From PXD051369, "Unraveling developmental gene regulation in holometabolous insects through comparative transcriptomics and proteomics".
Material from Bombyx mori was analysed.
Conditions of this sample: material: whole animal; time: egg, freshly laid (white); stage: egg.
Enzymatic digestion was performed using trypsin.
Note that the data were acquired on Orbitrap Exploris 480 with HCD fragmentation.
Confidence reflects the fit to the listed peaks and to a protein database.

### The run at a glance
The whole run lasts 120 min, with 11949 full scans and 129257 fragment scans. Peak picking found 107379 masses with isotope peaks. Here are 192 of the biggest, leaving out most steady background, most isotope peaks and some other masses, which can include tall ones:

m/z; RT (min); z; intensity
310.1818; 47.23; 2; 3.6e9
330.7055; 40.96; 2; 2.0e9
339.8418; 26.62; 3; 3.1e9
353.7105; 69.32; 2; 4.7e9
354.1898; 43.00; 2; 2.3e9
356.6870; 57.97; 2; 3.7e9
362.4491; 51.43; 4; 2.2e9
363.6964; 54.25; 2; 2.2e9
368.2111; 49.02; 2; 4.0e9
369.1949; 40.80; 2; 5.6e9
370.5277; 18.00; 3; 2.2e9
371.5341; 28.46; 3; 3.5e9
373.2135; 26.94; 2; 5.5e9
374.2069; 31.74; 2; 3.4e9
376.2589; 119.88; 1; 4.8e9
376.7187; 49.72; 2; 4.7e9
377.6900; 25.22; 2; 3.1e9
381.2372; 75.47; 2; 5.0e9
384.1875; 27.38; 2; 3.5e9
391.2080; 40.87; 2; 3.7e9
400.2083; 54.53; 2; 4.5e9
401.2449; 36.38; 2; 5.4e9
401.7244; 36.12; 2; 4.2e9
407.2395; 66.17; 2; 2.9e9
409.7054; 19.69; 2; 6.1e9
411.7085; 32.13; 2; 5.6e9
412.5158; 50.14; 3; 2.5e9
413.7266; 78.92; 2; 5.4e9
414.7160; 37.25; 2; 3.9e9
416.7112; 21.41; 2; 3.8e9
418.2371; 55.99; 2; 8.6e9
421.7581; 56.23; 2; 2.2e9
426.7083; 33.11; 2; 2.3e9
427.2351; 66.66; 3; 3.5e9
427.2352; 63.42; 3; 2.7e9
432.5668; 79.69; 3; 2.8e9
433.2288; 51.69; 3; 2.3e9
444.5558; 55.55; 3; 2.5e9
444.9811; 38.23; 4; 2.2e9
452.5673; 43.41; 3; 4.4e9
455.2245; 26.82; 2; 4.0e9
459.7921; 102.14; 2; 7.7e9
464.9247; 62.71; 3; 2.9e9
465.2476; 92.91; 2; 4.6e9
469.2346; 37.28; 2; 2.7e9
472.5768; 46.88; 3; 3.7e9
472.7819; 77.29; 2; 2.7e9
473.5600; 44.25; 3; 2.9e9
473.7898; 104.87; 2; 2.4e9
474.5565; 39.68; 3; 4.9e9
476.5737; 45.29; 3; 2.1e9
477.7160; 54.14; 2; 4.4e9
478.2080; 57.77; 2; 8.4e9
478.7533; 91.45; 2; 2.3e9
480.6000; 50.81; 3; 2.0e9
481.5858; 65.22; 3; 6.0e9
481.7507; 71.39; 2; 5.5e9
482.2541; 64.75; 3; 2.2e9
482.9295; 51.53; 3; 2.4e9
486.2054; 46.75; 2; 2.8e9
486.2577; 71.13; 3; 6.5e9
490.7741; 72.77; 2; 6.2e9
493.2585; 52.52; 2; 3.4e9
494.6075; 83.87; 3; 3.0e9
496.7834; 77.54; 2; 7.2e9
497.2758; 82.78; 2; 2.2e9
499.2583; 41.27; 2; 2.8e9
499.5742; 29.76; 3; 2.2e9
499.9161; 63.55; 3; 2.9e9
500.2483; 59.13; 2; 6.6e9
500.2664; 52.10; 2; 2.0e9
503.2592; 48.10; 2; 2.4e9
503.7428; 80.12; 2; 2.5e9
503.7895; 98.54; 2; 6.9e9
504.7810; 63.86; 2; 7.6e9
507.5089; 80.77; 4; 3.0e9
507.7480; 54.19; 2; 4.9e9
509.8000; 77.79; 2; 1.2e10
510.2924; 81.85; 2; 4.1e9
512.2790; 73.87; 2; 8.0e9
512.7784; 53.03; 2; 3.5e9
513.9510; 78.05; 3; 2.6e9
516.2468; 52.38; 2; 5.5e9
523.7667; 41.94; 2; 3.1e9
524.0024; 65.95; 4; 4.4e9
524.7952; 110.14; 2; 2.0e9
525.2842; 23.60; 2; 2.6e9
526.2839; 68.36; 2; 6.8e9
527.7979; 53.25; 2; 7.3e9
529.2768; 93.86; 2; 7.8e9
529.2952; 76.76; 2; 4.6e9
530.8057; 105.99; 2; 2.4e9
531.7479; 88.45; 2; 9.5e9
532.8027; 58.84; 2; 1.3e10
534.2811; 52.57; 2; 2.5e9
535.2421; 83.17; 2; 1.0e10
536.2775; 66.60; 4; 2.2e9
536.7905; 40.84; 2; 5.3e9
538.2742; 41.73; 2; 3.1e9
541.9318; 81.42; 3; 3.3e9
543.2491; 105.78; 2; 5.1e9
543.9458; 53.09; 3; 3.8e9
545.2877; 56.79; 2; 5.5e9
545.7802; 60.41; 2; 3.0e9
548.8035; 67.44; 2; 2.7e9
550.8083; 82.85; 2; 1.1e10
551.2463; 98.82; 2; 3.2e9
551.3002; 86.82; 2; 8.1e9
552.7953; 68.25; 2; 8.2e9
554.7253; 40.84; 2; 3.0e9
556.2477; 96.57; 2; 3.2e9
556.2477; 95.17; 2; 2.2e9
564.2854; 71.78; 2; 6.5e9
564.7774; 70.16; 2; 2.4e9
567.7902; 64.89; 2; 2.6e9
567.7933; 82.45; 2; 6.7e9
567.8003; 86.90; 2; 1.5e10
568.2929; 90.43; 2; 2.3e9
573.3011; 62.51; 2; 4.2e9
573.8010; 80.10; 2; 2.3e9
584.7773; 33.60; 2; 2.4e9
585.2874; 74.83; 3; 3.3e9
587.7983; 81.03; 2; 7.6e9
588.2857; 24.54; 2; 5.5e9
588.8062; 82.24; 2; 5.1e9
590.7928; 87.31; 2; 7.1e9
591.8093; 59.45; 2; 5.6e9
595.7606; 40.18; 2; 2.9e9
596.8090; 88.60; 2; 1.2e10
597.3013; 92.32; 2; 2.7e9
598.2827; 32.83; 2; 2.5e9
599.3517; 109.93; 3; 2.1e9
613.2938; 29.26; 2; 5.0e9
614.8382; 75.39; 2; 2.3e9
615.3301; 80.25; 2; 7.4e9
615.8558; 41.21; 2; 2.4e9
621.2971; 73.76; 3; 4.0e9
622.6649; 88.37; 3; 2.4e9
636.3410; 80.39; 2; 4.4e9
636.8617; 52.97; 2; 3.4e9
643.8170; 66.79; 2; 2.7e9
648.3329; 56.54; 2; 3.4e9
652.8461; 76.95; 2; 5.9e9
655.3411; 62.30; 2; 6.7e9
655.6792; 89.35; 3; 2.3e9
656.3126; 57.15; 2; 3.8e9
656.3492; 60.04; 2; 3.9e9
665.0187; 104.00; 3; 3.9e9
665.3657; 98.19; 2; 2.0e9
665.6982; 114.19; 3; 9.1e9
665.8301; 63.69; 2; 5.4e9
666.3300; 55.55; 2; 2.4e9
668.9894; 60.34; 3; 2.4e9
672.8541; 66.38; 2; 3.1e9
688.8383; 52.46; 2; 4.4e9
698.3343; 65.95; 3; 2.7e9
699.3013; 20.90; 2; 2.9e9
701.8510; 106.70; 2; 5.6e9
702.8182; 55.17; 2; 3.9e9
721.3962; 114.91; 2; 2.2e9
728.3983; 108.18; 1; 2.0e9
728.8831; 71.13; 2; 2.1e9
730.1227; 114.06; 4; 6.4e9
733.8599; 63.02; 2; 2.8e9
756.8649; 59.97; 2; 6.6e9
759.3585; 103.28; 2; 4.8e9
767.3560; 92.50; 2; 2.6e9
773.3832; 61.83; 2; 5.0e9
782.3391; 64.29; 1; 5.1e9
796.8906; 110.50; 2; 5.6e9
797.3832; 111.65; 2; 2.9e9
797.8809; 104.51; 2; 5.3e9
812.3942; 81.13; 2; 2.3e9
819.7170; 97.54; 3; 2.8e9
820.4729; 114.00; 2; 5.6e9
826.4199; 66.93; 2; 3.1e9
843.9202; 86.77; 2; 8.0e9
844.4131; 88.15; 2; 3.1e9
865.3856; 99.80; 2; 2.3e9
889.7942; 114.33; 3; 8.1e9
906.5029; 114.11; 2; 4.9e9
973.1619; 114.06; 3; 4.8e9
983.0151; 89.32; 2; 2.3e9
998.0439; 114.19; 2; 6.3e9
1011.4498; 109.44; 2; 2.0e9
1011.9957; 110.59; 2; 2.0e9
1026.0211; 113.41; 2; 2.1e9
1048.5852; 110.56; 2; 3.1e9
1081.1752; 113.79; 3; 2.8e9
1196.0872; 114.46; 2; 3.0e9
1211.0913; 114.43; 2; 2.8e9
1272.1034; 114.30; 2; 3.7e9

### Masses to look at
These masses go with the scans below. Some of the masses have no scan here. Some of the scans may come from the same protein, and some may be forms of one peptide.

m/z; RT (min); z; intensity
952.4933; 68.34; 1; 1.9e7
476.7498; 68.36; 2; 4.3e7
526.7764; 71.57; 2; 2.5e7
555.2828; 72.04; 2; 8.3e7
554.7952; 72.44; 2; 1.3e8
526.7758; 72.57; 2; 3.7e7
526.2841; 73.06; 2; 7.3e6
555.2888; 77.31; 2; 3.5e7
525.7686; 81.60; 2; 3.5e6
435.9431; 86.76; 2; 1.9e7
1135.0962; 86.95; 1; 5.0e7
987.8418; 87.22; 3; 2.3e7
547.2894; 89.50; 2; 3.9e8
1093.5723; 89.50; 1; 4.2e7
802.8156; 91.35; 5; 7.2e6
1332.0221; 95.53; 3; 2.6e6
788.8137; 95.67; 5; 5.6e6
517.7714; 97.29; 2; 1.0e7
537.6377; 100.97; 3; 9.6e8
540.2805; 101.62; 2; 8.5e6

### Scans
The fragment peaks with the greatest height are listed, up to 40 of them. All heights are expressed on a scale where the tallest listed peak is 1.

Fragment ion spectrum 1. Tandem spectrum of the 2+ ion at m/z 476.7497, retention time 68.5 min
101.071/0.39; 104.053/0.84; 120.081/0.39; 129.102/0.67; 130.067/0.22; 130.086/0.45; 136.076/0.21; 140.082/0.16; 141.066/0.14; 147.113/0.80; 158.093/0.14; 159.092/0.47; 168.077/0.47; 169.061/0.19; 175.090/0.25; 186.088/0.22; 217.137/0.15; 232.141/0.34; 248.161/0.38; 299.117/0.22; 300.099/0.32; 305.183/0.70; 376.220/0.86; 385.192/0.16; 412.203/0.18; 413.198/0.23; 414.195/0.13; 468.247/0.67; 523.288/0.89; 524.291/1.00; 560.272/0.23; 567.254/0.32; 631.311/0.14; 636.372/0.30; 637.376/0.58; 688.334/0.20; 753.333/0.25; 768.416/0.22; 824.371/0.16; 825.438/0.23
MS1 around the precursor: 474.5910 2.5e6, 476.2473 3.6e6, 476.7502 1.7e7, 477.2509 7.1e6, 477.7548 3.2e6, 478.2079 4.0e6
Peptide: QGMLFAGTK
Probability correct: 0.99
Peak annotations: 101.071 a1, 104.053 imm M, 120.081 imm F, 129.102 y1-H2O, 130.086 y1-NH3, 147.113 y1, 158.093 a2, 168.077 b2-H2O, 169.061 b2-NH3, 186.088 b2, 248.161 y2, 299.117 b3-H2O, 300.099 b3-NH3, 305.183 y3, 376.220 y4, 412.203 b4-H2O, 523.288 y5, 636.372 y6

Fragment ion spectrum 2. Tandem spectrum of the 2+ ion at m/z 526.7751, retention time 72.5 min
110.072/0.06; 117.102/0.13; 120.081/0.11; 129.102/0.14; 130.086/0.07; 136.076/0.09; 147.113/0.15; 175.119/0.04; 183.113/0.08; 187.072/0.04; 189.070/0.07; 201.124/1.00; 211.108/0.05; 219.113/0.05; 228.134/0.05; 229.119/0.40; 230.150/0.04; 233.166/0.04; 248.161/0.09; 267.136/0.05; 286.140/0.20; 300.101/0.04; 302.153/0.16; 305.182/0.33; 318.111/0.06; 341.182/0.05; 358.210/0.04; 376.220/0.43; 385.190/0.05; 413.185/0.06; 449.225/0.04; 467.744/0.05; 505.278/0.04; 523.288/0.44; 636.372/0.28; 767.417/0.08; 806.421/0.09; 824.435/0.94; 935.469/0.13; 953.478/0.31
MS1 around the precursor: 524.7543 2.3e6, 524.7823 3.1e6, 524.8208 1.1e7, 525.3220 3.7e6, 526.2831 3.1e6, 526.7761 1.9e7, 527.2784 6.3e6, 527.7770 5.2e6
Against scan 1, this peptide measures about 100.05 Da heavier. The peaks in common include that scan's y1, y2, y3, y4, y5 and y6. Shifted by that mass: scan 1's b2 to 286.140 (b3 here).
Peptide: VQ(deam)GMLFAGTK
Probability correct: 0.99
Peak annotations: 120.081 imm F, 129.102 y1-H2O, 130.086 y1-NH3, 147.113 y1, 187.072 internal-Q(deam)G, 189.070 internal-GM, 201.124 a2, 211.108 b2-H2O, 219.113 internal-FA, 229.119 b2, 230.150 y2-H2O, 248.161 y2, 286.140 b3, 302.153 internal-GML, 305.182 y3, 318.111 internal-Q(deam)GM, 358.210 y4-H2O, 376.220 y4, 449.225 internal-GMLF, 505.278 y5-H2O, 523.288 y5, 636.372 y6, 767.417 y7, 806.421 y8-H2O, 824.435 y8, 935.469 y9-H2O, 953.478 y9

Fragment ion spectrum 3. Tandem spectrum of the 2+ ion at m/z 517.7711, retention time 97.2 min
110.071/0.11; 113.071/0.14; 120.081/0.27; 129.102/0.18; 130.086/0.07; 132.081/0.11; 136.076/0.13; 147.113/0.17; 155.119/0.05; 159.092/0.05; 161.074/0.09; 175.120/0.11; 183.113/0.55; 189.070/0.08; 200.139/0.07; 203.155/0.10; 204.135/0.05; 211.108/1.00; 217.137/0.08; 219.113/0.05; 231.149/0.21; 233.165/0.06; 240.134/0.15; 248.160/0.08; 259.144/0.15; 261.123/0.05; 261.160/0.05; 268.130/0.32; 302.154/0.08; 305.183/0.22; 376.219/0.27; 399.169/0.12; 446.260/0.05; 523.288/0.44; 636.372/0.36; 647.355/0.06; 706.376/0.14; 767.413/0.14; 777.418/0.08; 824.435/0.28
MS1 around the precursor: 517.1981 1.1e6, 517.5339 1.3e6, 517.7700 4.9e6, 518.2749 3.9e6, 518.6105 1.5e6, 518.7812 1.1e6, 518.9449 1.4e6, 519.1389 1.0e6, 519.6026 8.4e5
Relative to scan 2, this peptide measures about 18.01 Da lighter. Shared peaks include scan 2's y1, y2, y3, y4, y5, y6, y7 and y8. Shifted by that mass: that scan's b2 to 211.108, b3 to 268.130.
Peptide: VQ(-nh3)GMLFAGTK
Probability correct: 0.75
Peak annotations: 120.081 imm F, 129.102 y1-H2O, 130.086 y1-NH3, 147.113 y1, 161.074 internal-GM-CO, 183.113 a2, 189.070 internal-GM, 211.108 b2, 219.113 internal-FA, 233.165 internal-LF-CO, 240.134 a3, 248.160 y2, 261.160 internal-LF, 268.130 b3, 302.154 internal-GML, 305.183 y3, 376.219 y4, 399.169 b4, 523.288 y5, 636.372 y6, 767.413 y7, 824.435 y8

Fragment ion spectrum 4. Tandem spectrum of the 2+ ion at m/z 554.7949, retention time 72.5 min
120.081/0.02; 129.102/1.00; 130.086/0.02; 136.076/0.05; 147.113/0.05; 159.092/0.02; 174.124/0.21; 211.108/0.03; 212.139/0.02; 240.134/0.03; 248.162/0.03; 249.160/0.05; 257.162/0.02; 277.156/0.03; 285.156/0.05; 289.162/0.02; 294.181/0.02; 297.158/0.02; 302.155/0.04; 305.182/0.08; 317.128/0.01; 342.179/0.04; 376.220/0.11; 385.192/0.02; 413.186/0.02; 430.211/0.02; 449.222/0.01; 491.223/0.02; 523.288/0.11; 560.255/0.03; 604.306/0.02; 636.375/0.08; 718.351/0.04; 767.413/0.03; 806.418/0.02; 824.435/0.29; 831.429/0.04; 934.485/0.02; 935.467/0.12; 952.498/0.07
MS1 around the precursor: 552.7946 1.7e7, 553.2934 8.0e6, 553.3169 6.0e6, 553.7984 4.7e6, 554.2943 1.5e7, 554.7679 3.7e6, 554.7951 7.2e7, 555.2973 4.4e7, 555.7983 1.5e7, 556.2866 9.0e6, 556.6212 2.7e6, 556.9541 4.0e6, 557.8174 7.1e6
Relative to scan 2, this peptide measures about 56.04 Da heavier. The peaks in common include that scan's y1, y2, y3, y4, y5, y6, y7 and y8. Shifted by that mass: that scan's b2 to 285.156, b3 to 342.179.
Peptide: (cam)-VQGMLFAGTK
Probability correct: 0.85
Peak annotations: 120.081 imm F, 129.102 a1, 130.086 y1-NH3, 147.113 y1, 248.162 y2, 257.162 a2, 285.156 b2, 302.155 internal-GML, 305.182 y3, 317.128 internal-QGM, 342.179 b3, 376.220 y4, 430.211 internal-QGML, 449.222 internal-GMLF, 523.288 y5, 636.375 y6, 767.413 y7, 806.418 y8-H2O, 824.435 y8, 934.485 y9-H2O, 935.467 y9-NH3, 952.498 y9

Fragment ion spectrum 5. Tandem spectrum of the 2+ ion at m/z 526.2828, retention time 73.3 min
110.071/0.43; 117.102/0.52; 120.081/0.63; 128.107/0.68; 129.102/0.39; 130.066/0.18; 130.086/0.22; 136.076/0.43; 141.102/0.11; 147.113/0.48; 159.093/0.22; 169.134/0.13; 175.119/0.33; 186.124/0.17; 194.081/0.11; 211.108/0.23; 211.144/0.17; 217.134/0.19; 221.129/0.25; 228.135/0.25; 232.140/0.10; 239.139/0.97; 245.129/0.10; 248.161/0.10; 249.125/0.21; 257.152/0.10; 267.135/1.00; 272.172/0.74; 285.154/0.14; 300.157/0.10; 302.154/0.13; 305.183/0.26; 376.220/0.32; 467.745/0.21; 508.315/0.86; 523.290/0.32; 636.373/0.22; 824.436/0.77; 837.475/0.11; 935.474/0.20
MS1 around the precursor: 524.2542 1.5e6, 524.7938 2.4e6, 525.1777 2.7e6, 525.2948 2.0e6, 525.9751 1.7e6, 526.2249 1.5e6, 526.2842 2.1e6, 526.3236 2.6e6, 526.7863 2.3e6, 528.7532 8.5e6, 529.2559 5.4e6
Compared with scan 4, this peptide measures about 57.02 Da lighter. Recurring here: that scan's y1, y2, y3, y4, y5, y6 and y8. Shifted by that mass: scan 4's b2 to 228.135, b3 to 285.154.
Peptide: VQGMLFAGTK
Probability correct: 0.99
Peak annotations: 120.081 imm F, 129.102 y1-H2O, 130.086 y1-NH3, 147.113 y1, 211.108 b2-NH3, 228.135 b2, 248.161 y2, 285.154 b3, 302.154 internal-GML, 305.183 y3, 376.220 y4, 467.745 y9-H2O(2+), 523.290 y5, 636.373 y6, 824.436 y8, 935.474 y9-NH3

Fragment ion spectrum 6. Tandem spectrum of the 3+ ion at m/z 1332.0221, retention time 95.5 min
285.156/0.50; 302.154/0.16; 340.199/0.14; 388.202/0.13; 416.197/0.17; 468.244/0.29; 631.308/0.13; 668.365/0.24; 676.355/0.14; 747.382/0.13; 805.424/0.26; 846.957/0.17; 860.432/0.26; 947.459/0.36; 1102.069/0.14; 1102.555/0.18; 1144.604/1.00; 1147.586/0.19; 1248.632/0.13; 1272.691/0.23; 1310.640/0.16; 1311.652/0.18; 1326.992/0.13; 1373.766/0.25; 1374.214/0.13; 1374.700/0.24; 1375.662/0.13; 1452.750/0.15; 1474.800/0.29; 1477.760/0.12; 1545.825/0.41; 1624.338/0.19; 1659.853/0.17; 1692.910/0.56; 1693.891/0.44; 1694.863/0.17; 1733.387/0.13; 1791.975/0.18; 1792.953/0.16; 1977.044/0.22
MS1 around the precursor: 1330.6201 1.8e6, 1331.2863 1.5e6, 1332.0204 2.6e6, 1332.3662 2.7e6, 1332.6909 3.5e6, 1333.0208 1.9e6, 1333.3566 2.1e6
Peptide: VQGMLFAGTK(cam)SATQGNQQINAVFATTKPEIHSLSFSK
Probability correct: 0.70
Peak annotations: 285.156 b3, 302.154 internal-GML, 388.202 a4, 416.197 b4, 468.244 y4, 668.365 y6, 676.355 b6, 747.382 b7, 805.424 y7, 846.957 y15(2+), 1102.069 b21(2+), 1144.604 y10, 1248.632 b12, 1272.691 y11, 1373.766 y12, 1452.750 y27(2+), 1474.800 y13, 1477.760 b14, 1545.825 y14, 1624.338 y30(2+), 1659.853 y31(2+), 1692.910 y15, 1733.387 y32(2+), 1791.975 y16, 1977.044 y18

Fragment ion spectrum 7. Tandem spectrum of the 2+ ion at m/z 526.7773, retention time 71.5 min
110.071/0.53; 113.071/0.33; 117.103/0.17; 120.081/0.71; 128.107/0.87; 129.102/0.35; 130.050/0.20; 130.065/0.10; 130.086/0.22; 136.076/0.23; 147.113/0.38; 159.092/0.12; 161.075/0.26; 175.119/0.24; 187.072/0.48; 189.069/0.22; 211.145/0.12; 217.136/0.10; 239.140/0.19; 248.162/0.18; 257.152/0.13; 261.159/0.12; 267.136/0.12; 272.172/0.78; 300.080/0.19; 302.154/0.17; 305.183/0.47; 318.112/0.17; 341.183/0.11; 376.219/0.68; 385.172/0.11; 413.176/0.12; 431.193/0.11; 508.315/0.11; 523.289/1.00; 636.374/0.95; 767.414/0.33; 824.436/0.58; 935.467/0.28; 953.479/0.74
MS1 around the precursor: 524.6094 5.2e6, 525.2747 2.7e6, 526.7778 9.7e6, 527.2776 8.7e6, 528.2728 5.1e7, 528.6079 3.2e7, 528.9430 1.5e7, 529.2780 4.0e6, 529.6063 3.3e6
Same precursor as scan 2. Recurring here: scan 2's y2, y3, y4, y5, y6, y7, y8 and y9.
Peptide: VQ(deam)GMLFAGTK
Probability correct: 0.99
Peak annotations: 120.081 imm F, 129.102 y1-H2O, 130.086 y1-NH3, 147.113 y1, 161.075 internal-GM-CO, 187.072 internal-Q(deam)G, 189.069 internal-GM, 248.162 y2, 261.159 internal-LF, 302.154 internal-GML, 305.183 y3, 318.112 internal-Q(deam)GM, 376.219 y4, 523.289 y5, 636.374 y6, 767.414 y7, 824.436 y8, 935.467 y9-H2O, 953.479 y9

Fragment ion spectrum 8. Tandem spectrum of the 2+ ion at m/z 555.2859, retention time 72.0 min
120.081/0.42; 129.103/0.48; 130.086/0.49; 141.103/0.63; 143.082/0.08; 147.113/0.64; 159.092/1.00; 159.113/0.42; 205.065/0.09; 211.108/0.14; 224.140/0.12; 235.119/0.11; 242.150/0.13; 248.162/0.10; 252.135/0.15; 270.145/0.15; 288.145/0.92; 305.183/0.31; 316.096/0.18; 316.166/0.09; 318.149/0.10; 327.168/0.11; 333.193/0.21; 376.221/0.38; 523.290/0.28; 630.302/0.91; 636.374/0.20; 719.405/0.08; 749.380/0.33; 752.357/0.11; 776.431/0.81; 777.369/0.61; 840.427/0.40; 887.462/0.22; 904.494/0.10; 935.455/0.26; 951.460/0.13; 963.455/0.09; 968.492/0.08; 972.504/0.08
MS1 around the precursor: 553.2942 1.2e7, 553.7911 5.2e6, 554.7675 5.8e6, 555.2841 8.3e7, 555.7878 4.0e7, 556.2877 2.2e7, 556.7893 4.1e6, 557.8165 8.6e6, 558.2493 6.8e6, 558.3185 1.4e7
Against scan 4, the neutral mass is about 0.98 Da heavier. Shared peaks include scan 4's y1, y2, y3, y4, y5 and y6.
Peptide: (ac)-VQGM(ox)LFAGTK
Probability correct: 0.90
Peak annotations: 120.081 imm F, 129.103 y1-H2O, 130.086 y1-NH3, 147.113 y1, 242.150 a2, 248.162 y2, 252.135 b2-H2O, 270.145 b2, 305.183 y3, 318.149 internal-GM(ox)L, 327.168 b3, 376.221 y4, 523.290 y5, 636.374 y6, 776.431 y8-CH4SO, 840.427 y8, 904.494 y9-CH4SO, 951.460 y9-NH3, 968.492 y9

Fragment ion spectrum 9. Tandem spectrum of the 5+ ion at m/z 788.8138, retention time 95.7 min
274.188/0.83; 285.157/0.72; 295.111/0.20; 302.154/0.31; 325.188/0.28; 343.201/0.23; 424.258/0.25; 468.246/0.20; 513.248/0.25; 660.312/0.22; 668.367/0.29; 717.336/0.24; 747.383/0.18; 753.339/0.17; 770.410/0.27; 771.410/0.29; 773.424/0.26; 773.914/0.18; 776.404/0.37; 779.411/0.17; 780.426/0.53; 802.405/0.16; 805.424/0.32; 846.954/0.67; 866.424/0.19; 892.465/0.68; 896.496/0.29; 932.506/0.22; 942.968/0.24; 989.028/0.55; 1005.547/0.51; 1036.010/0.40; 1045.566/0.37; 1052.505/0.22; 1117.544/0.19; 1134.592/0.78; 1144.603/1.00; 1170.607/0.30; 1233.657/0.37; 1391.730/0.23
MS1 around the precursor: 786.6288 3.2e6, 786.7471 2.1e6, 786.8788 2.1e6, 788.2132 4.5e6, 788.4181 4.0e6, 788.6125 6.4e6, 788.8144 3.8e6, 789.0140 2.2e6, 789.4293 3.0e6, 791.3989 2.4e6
Peptide: VQGMLFAGTKSATQGNQQINAVFATTKPEIHSLSFSK via the M+3 peak
Probability correct: 0.85
Peak annotations: 285.157 b3, 302.154 internal-GML, 468.246 y4, 668.367 y6, 747.383 b7, 773.424 y14(2+), 805.424 y7, 846.954 y15(2+), 896.496 y16(2+), 989.028 y18(2+), 1045.566 y19(2+), 1144.603 y10

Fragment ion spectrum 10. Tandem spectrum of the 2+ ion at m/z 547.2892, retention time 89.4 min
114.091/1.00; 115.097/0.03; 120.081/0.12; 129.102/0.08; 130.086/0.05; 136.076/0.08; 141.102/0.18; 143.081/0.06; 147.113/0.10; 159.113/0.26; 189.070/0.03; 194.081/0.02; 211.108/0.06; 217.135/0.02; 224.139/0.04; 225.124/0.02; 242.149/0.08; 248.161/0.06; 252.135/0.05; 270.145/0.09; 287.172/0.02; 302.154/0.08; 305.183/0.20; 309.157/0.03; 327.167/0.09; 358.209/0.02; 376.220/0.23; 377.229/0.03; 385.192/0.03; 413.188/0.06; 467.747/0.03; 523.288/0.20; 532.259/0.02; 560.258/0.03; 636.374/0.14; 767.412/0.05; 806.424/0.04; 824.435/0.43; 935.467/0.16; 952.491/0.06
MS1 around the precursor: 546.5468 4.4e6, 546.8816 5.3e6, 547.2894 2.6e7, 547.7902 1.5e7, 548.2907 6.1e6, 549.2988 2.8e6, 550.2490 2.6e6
Against scan 4, the neutral mass is about 15.01 Da lighter. The peaks in common include that scan's y2, y3, y4, y5, y6, y7, y8 and y9. Moved by the same mass: that scan's b2 to 270.145, b3 to 327.167.
Peptide: (ac)-VQGMLFAGTK
Probability correct: 0.85
Peak annotations: 114.091 a1, 120.081 imm F, 129.102 y1-H2O, 130.086 y1-NH3, 147.113 y1, 189.070 internal-GM, 242.149 a2, 248.161 y2, 252.135 b2-H2O, 270.145 b2, 287.172 y3-H2O, 302.154 internal-GML, 305.183 y3, 309.157 b3-H2O, 327.167 b3, 358.209 y4-H2O, 376.220 y4, 467.747 y9-H2O(2+), 523.288 y5, 636.374 y6, 767.412 y7, 806.424 y8-H2O, 824.435 y8, 935.467 y9-NH3, 952.491 y9

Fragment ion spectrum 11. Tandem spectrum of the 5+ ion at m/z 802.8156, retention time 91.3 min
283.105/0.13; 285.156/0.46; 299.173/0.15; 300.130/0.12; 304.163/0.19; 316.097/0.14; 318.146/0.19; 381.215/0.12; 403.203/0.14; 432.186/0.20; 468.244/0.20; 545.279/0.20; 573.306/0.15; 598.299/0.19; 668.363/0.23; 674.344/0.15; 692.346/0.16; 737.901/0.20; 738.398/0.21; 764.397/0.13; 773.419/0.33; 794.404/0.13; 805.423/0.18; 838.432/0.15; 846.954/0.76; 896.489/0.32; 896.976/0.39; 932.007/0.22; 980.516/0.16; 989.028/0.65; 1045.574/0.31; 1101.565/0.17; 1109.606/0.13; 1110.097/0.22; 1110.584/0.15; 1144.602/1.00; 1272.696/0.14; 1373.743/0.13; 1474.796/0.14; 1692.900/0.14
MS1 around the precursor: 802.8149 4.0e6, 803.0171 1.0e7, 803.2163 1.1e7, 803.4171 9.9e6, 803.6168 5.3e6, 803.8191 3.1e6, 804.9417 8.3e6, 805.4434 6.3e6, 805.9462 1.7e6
Peptide: VQGM(ox)LFAGTK(cam)SATQGNQQINAVFATTKPEIHSLSFSK
Probability correct: 0.60
Peak annotations: 285.156 b3, 299.173 internal-INA, 300.130 internal-QGN, 381.215 y3, 468.244 y4, 545.279 b5, 668.363 y6, 692.346 b6, 737.901 y13(2+), 738.398 y13(2+) 13C, 773.419 y14(2+), 805.423 y7, 838.432 y15-NH3(2+), 846.954 y15(2+), 896.489 y16(2+), 932.007 y17(2+), 980.516 y18-NH3(2+), 989.028 y18(2+), 1045.574 y19(2+), 1109.606 y20(2+), 1144.602 y10, 1272.696 y11, 1373.743 y12, 1474.796 y13, 1692.900 y15

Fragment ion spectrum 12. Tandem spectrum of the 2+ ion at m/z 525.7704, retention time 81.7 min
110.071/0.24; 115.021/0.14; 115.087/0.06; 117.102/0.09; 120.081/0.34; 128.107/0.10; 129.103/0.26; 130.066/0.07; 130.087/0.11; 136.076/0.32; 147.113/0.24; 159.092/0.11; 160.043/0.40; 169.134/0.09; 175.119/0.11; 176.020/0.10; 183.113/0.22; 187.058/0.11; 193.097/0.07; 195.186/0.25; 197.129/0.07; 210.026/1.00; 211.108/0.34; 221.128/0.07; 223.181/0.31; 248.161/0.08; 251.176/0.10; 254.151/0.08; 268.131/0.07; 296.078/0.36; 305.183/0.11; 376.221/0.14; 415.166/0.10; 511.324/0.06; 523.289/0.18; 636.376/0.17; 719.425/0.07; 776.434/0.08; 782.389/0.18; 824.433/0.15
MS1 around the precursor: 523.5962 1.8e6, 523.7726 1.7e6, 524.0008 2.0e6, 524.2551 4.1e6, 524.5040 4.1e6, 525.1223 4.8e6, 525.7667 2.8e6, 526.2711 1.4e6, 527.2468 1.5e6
Relative to scan 5, this peptide measures about 1.02 Da lighter. Shared peaks include that scan's y1, y2, y3, y4, y5 and y6.
Peptide: VQ(-nh3)GM(ox)LFAGTK
Probability correct: 0.75
Peak annotations: 120.081 imm F, 129.103 y1-H2O, 130.087 y1-NH3, 147.113 y1, 183.113 a2, 193.097 b2-H2O, 211.108 b2, 248.161 y2, 268.131 b3, 305.183 y3, 376.221 y4, 415.166 b4, 523.289 y5, 636.376 y6, 776.434 y8-CH4SO

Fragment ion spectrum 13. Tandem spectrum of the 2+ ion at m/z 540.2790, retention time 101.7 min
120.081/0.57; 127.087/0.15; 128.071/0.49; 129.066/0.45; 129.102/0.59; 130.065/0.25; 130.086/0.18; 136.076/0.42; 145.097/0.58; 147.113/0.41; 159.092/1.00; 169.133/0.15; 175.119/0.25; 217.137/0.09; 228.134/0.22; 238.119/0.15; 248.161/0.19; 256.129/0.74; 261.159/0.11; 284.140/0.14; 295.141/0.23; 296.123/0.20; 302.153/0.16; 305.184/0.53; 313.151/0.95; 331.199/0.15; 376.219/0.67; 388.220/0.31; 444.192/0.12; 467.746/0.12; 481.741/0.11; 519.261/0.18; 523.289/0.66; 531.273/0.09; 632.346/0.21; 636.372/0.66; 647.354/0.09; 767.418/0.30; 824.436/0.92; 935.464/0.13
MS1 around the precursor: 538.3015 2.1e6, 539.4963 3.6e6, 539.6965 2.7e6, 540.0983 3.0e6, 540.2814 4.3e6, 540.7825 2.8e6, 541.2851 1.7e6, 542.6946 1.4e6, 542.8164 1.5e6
Relative to scan 5, the neutral mass is about 27.99 Da heavier. Shared peaks include scan 5's y1, y2, y3, y4, y5, y6 and y8. Shifted by that mass: scan 5's b2 to 256.129, b3 to 313.151.
Peptide: (fo)-VQGMLFAGTK
Probability correct: 0.90
Peak annotations: 120.081 imm F, 128.071 b1, 129.066 internal-AG, 129.102 y1-H2O, 130.086 y1-NH3, 147.113 y1, 228.134 a2, 238.119 b2-H2O, 248.161 y2, 256.129 b2, 261.159 internal-LF, 295.141 b3-H2O, 296.123 b3-NH3, 302.153 internal-GML, 305.184 y3, 313.151 b3, 376.219 y4, 444.192 b4, 467.746 y9-H2O(2+), 523.289 y5, 531.273 p-H2O(2+), 636.372 y6, 767.418 y7, 824.436 y8, 935.464 y9-NH3

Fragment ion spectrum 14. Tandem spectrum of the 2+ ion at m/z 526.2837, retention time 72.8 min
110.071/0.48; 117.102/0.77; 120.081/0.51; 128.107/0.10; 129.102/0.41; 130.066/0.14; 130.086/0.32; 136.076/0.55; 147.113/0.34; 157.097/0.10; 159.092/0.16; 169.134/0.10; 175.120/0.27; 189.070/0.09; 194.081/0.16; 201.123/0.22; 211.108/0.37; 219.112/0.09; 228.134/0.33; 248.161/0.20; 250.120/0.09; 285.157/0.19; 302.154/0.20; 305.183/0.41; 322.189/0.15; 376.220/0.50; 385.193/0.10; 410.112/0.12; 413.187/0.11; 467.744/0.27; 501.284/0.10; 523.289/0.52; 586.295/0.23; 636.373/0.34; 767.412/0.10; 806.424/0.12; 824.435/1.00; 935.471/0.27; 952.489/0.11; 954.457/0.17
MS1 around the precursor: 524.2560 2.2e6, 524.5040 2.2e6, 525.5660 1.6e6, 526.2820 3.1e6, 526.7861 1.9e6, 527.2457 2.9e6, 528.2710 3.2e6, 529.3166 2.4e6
Same precursor as scan 5. Recurring here: that scan's b3, y1, y2, y3, y4, y5, y6 and y8.
Peptide: VQGMLFAGTK
Probability correct: 0.99
Peak annotations: 120.081 imm F, 129.102 y1-H2O, 130.086 y1-NH3, 147.113 y1, 189.070 internal-GM, 211.108 b2-NH3, 219.112 internal-FA, 228.134 b2, 248.161 y2, 285.157 b3, 302.154 internal-GML, 305.183 y3, 376.220 y4, 467.744 y9-H2O(2+), 523.289 y5, 636.373 y6, 767.412 y7, 806.424 y8-H2O, 824.435 y8, 935.471 y9-NH3, 952.489 y9

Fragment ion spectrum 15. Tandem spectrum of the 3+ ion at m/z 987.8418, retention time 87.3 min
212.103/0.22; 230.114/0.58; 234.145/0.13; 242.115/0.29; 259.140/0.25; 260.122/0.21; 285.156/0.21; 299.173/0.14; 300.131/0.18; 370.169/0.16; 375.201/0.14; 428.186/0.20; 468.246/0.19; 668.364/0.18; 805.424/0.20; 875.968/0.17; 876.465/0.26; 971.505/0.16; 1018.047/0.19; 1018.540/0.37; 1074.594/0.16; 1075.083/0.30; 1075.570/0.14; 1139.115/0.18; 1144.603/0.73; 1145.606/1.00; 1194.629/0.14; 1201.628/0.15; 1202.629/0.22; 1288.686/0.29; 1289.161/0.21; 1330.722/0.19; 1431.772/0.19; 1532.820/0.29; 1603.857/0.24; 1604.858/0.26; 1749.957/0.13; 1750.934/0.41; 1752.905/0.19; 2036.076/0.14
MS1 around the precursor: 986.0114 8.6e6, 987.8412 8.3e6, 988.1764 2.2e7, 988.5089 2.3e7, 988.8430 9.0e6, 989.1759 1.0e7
Peptide: SATQGNQQINAVFATTK(cam)PEIHSLSFSK
Probability correct: 0.30
Peak annotations: 234.145 y2, 242.115 b3-H2O, 260.122 b3, 285.156 internal-NAV, 299.173 internal-INA, 300.131 internal-QGN, 370.169 b4-H2O, 468.246 y4, 668.364 y6, 805.424 y7, 1144.603 y10, 1145.606 y10 13C

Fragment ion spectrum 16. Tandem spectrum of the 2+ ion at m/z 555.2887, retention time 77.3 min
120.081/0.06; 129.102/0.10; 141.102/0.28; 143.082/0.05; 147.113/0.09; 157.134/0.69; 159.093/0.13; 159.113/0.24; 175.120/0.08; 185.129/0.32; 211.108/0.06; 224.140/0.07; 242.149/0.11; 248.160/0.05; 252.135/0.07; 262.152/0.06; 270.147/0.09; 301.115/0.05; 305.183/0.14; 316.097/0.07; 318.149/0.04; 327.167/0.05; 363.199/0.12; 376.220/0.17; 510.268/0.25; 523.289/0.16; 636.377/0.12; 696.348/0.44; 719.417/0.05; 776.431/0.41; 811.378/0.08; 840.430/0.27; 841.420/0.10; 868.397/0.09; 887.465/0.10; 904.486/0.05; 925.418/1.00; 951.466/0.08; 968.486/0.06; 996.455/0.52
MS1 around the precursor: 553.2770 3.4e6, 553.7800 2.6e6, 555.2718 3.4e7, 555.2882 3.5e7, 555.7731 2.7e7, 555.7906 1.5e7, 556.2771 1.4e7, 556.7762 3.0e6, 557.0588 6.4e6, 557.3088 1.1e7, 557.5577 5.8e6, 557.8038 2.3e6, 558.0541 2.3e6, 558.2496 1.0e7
The same precursor as scan 8, but 5 min later. Shared peaks include scan 8's y1, y2, y3, y4, y5, y6, y8 and y9.
Peptide: (ac)-VQGM(ox)LFAGTK
Probability correct: 0.90
Peak annotations: 120.081 imm F, 129.102 y1-H2O, 147.113 y1, 242.149 a2, 248.160 y2, 252.135 b2-H2O, 262.152 y5(2+), 270.147 b2, 305.183 y3, 318.149 internal-GM(ox)L, 327.167 b3, 376.220 y4, 523.289 y5, 636.377 y6, 776.431 y8-CH4SO, 840.430 y8, 904.486 y9-CH4SO, 951.466 y9-NH3, 968.486 y9

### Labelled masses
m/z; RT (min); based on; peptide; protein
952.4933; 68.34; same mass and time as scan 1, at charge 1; QGMLFAGTK; VG
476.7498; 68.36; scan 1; QGMLFAGTK; VG
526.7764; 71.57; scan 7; VQ(deam)GMLFAGTK; VG
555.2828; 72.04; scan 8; (ac)-VQGM(ox)LFAGTK; VG
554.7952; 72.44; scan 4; (cam)-VQGMLFAGTK; VG
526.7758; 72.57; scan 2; VQ(deam)GMLFAGTK; VG
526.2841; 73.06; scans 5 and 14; VQGMLFAGTK; VG
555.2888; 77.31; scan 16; (ac)-VQGM(ox)LFAGTK; VG
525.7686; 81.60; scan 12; VQ(-nh3)GM(ox)LFAGTK (uncertain); VG, if the peptide is right
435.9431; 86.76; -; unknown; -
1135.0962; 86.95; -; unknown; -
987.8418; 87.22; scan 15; SATQGNQQINAVFATTK(cam)PEIHSLSFSK (only a guess); VG, if the peptide is right
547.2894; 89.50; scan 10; (ac)-VQGMLFAGTK; VG
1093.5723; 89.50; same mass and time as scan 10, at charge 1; (ac)-VQGMLFAGTK; VG
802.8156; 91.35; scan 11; VQGM(ox)LFAGTK(cam)SATQGNQQINAVFATTKPEIHSLSFSK (uncertain); VG, if the peptide is right
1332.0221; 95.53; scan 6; VQGMLFAGTK(cam)SATQGNQQINAVFATTKPEIHSLSFSK (uncertain); VG, if the peptide is right
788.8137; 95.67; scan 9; VQGMLFAGTKSATQGNQQINAVFATTKPEIHSLSFSK via the M+3 peak; VG
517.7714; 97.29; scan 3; VQ(-nh3)GMLFAGTK (uncertain); VG, if the peptide is right
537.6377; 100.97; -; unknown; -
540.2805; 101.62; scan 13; (fo)-VQGMLFAGTK; VG

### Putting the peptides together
- Scans 1, 2, 4, 5, 7, 8, 9, 10, 13, 14 and 16: 3 peptides of Vitellogenin (VG, Q27309). These scans cover residues 1232-1268 of its 1782 residues. Scans 3, 6, 11, 12 and 15 may belong here too.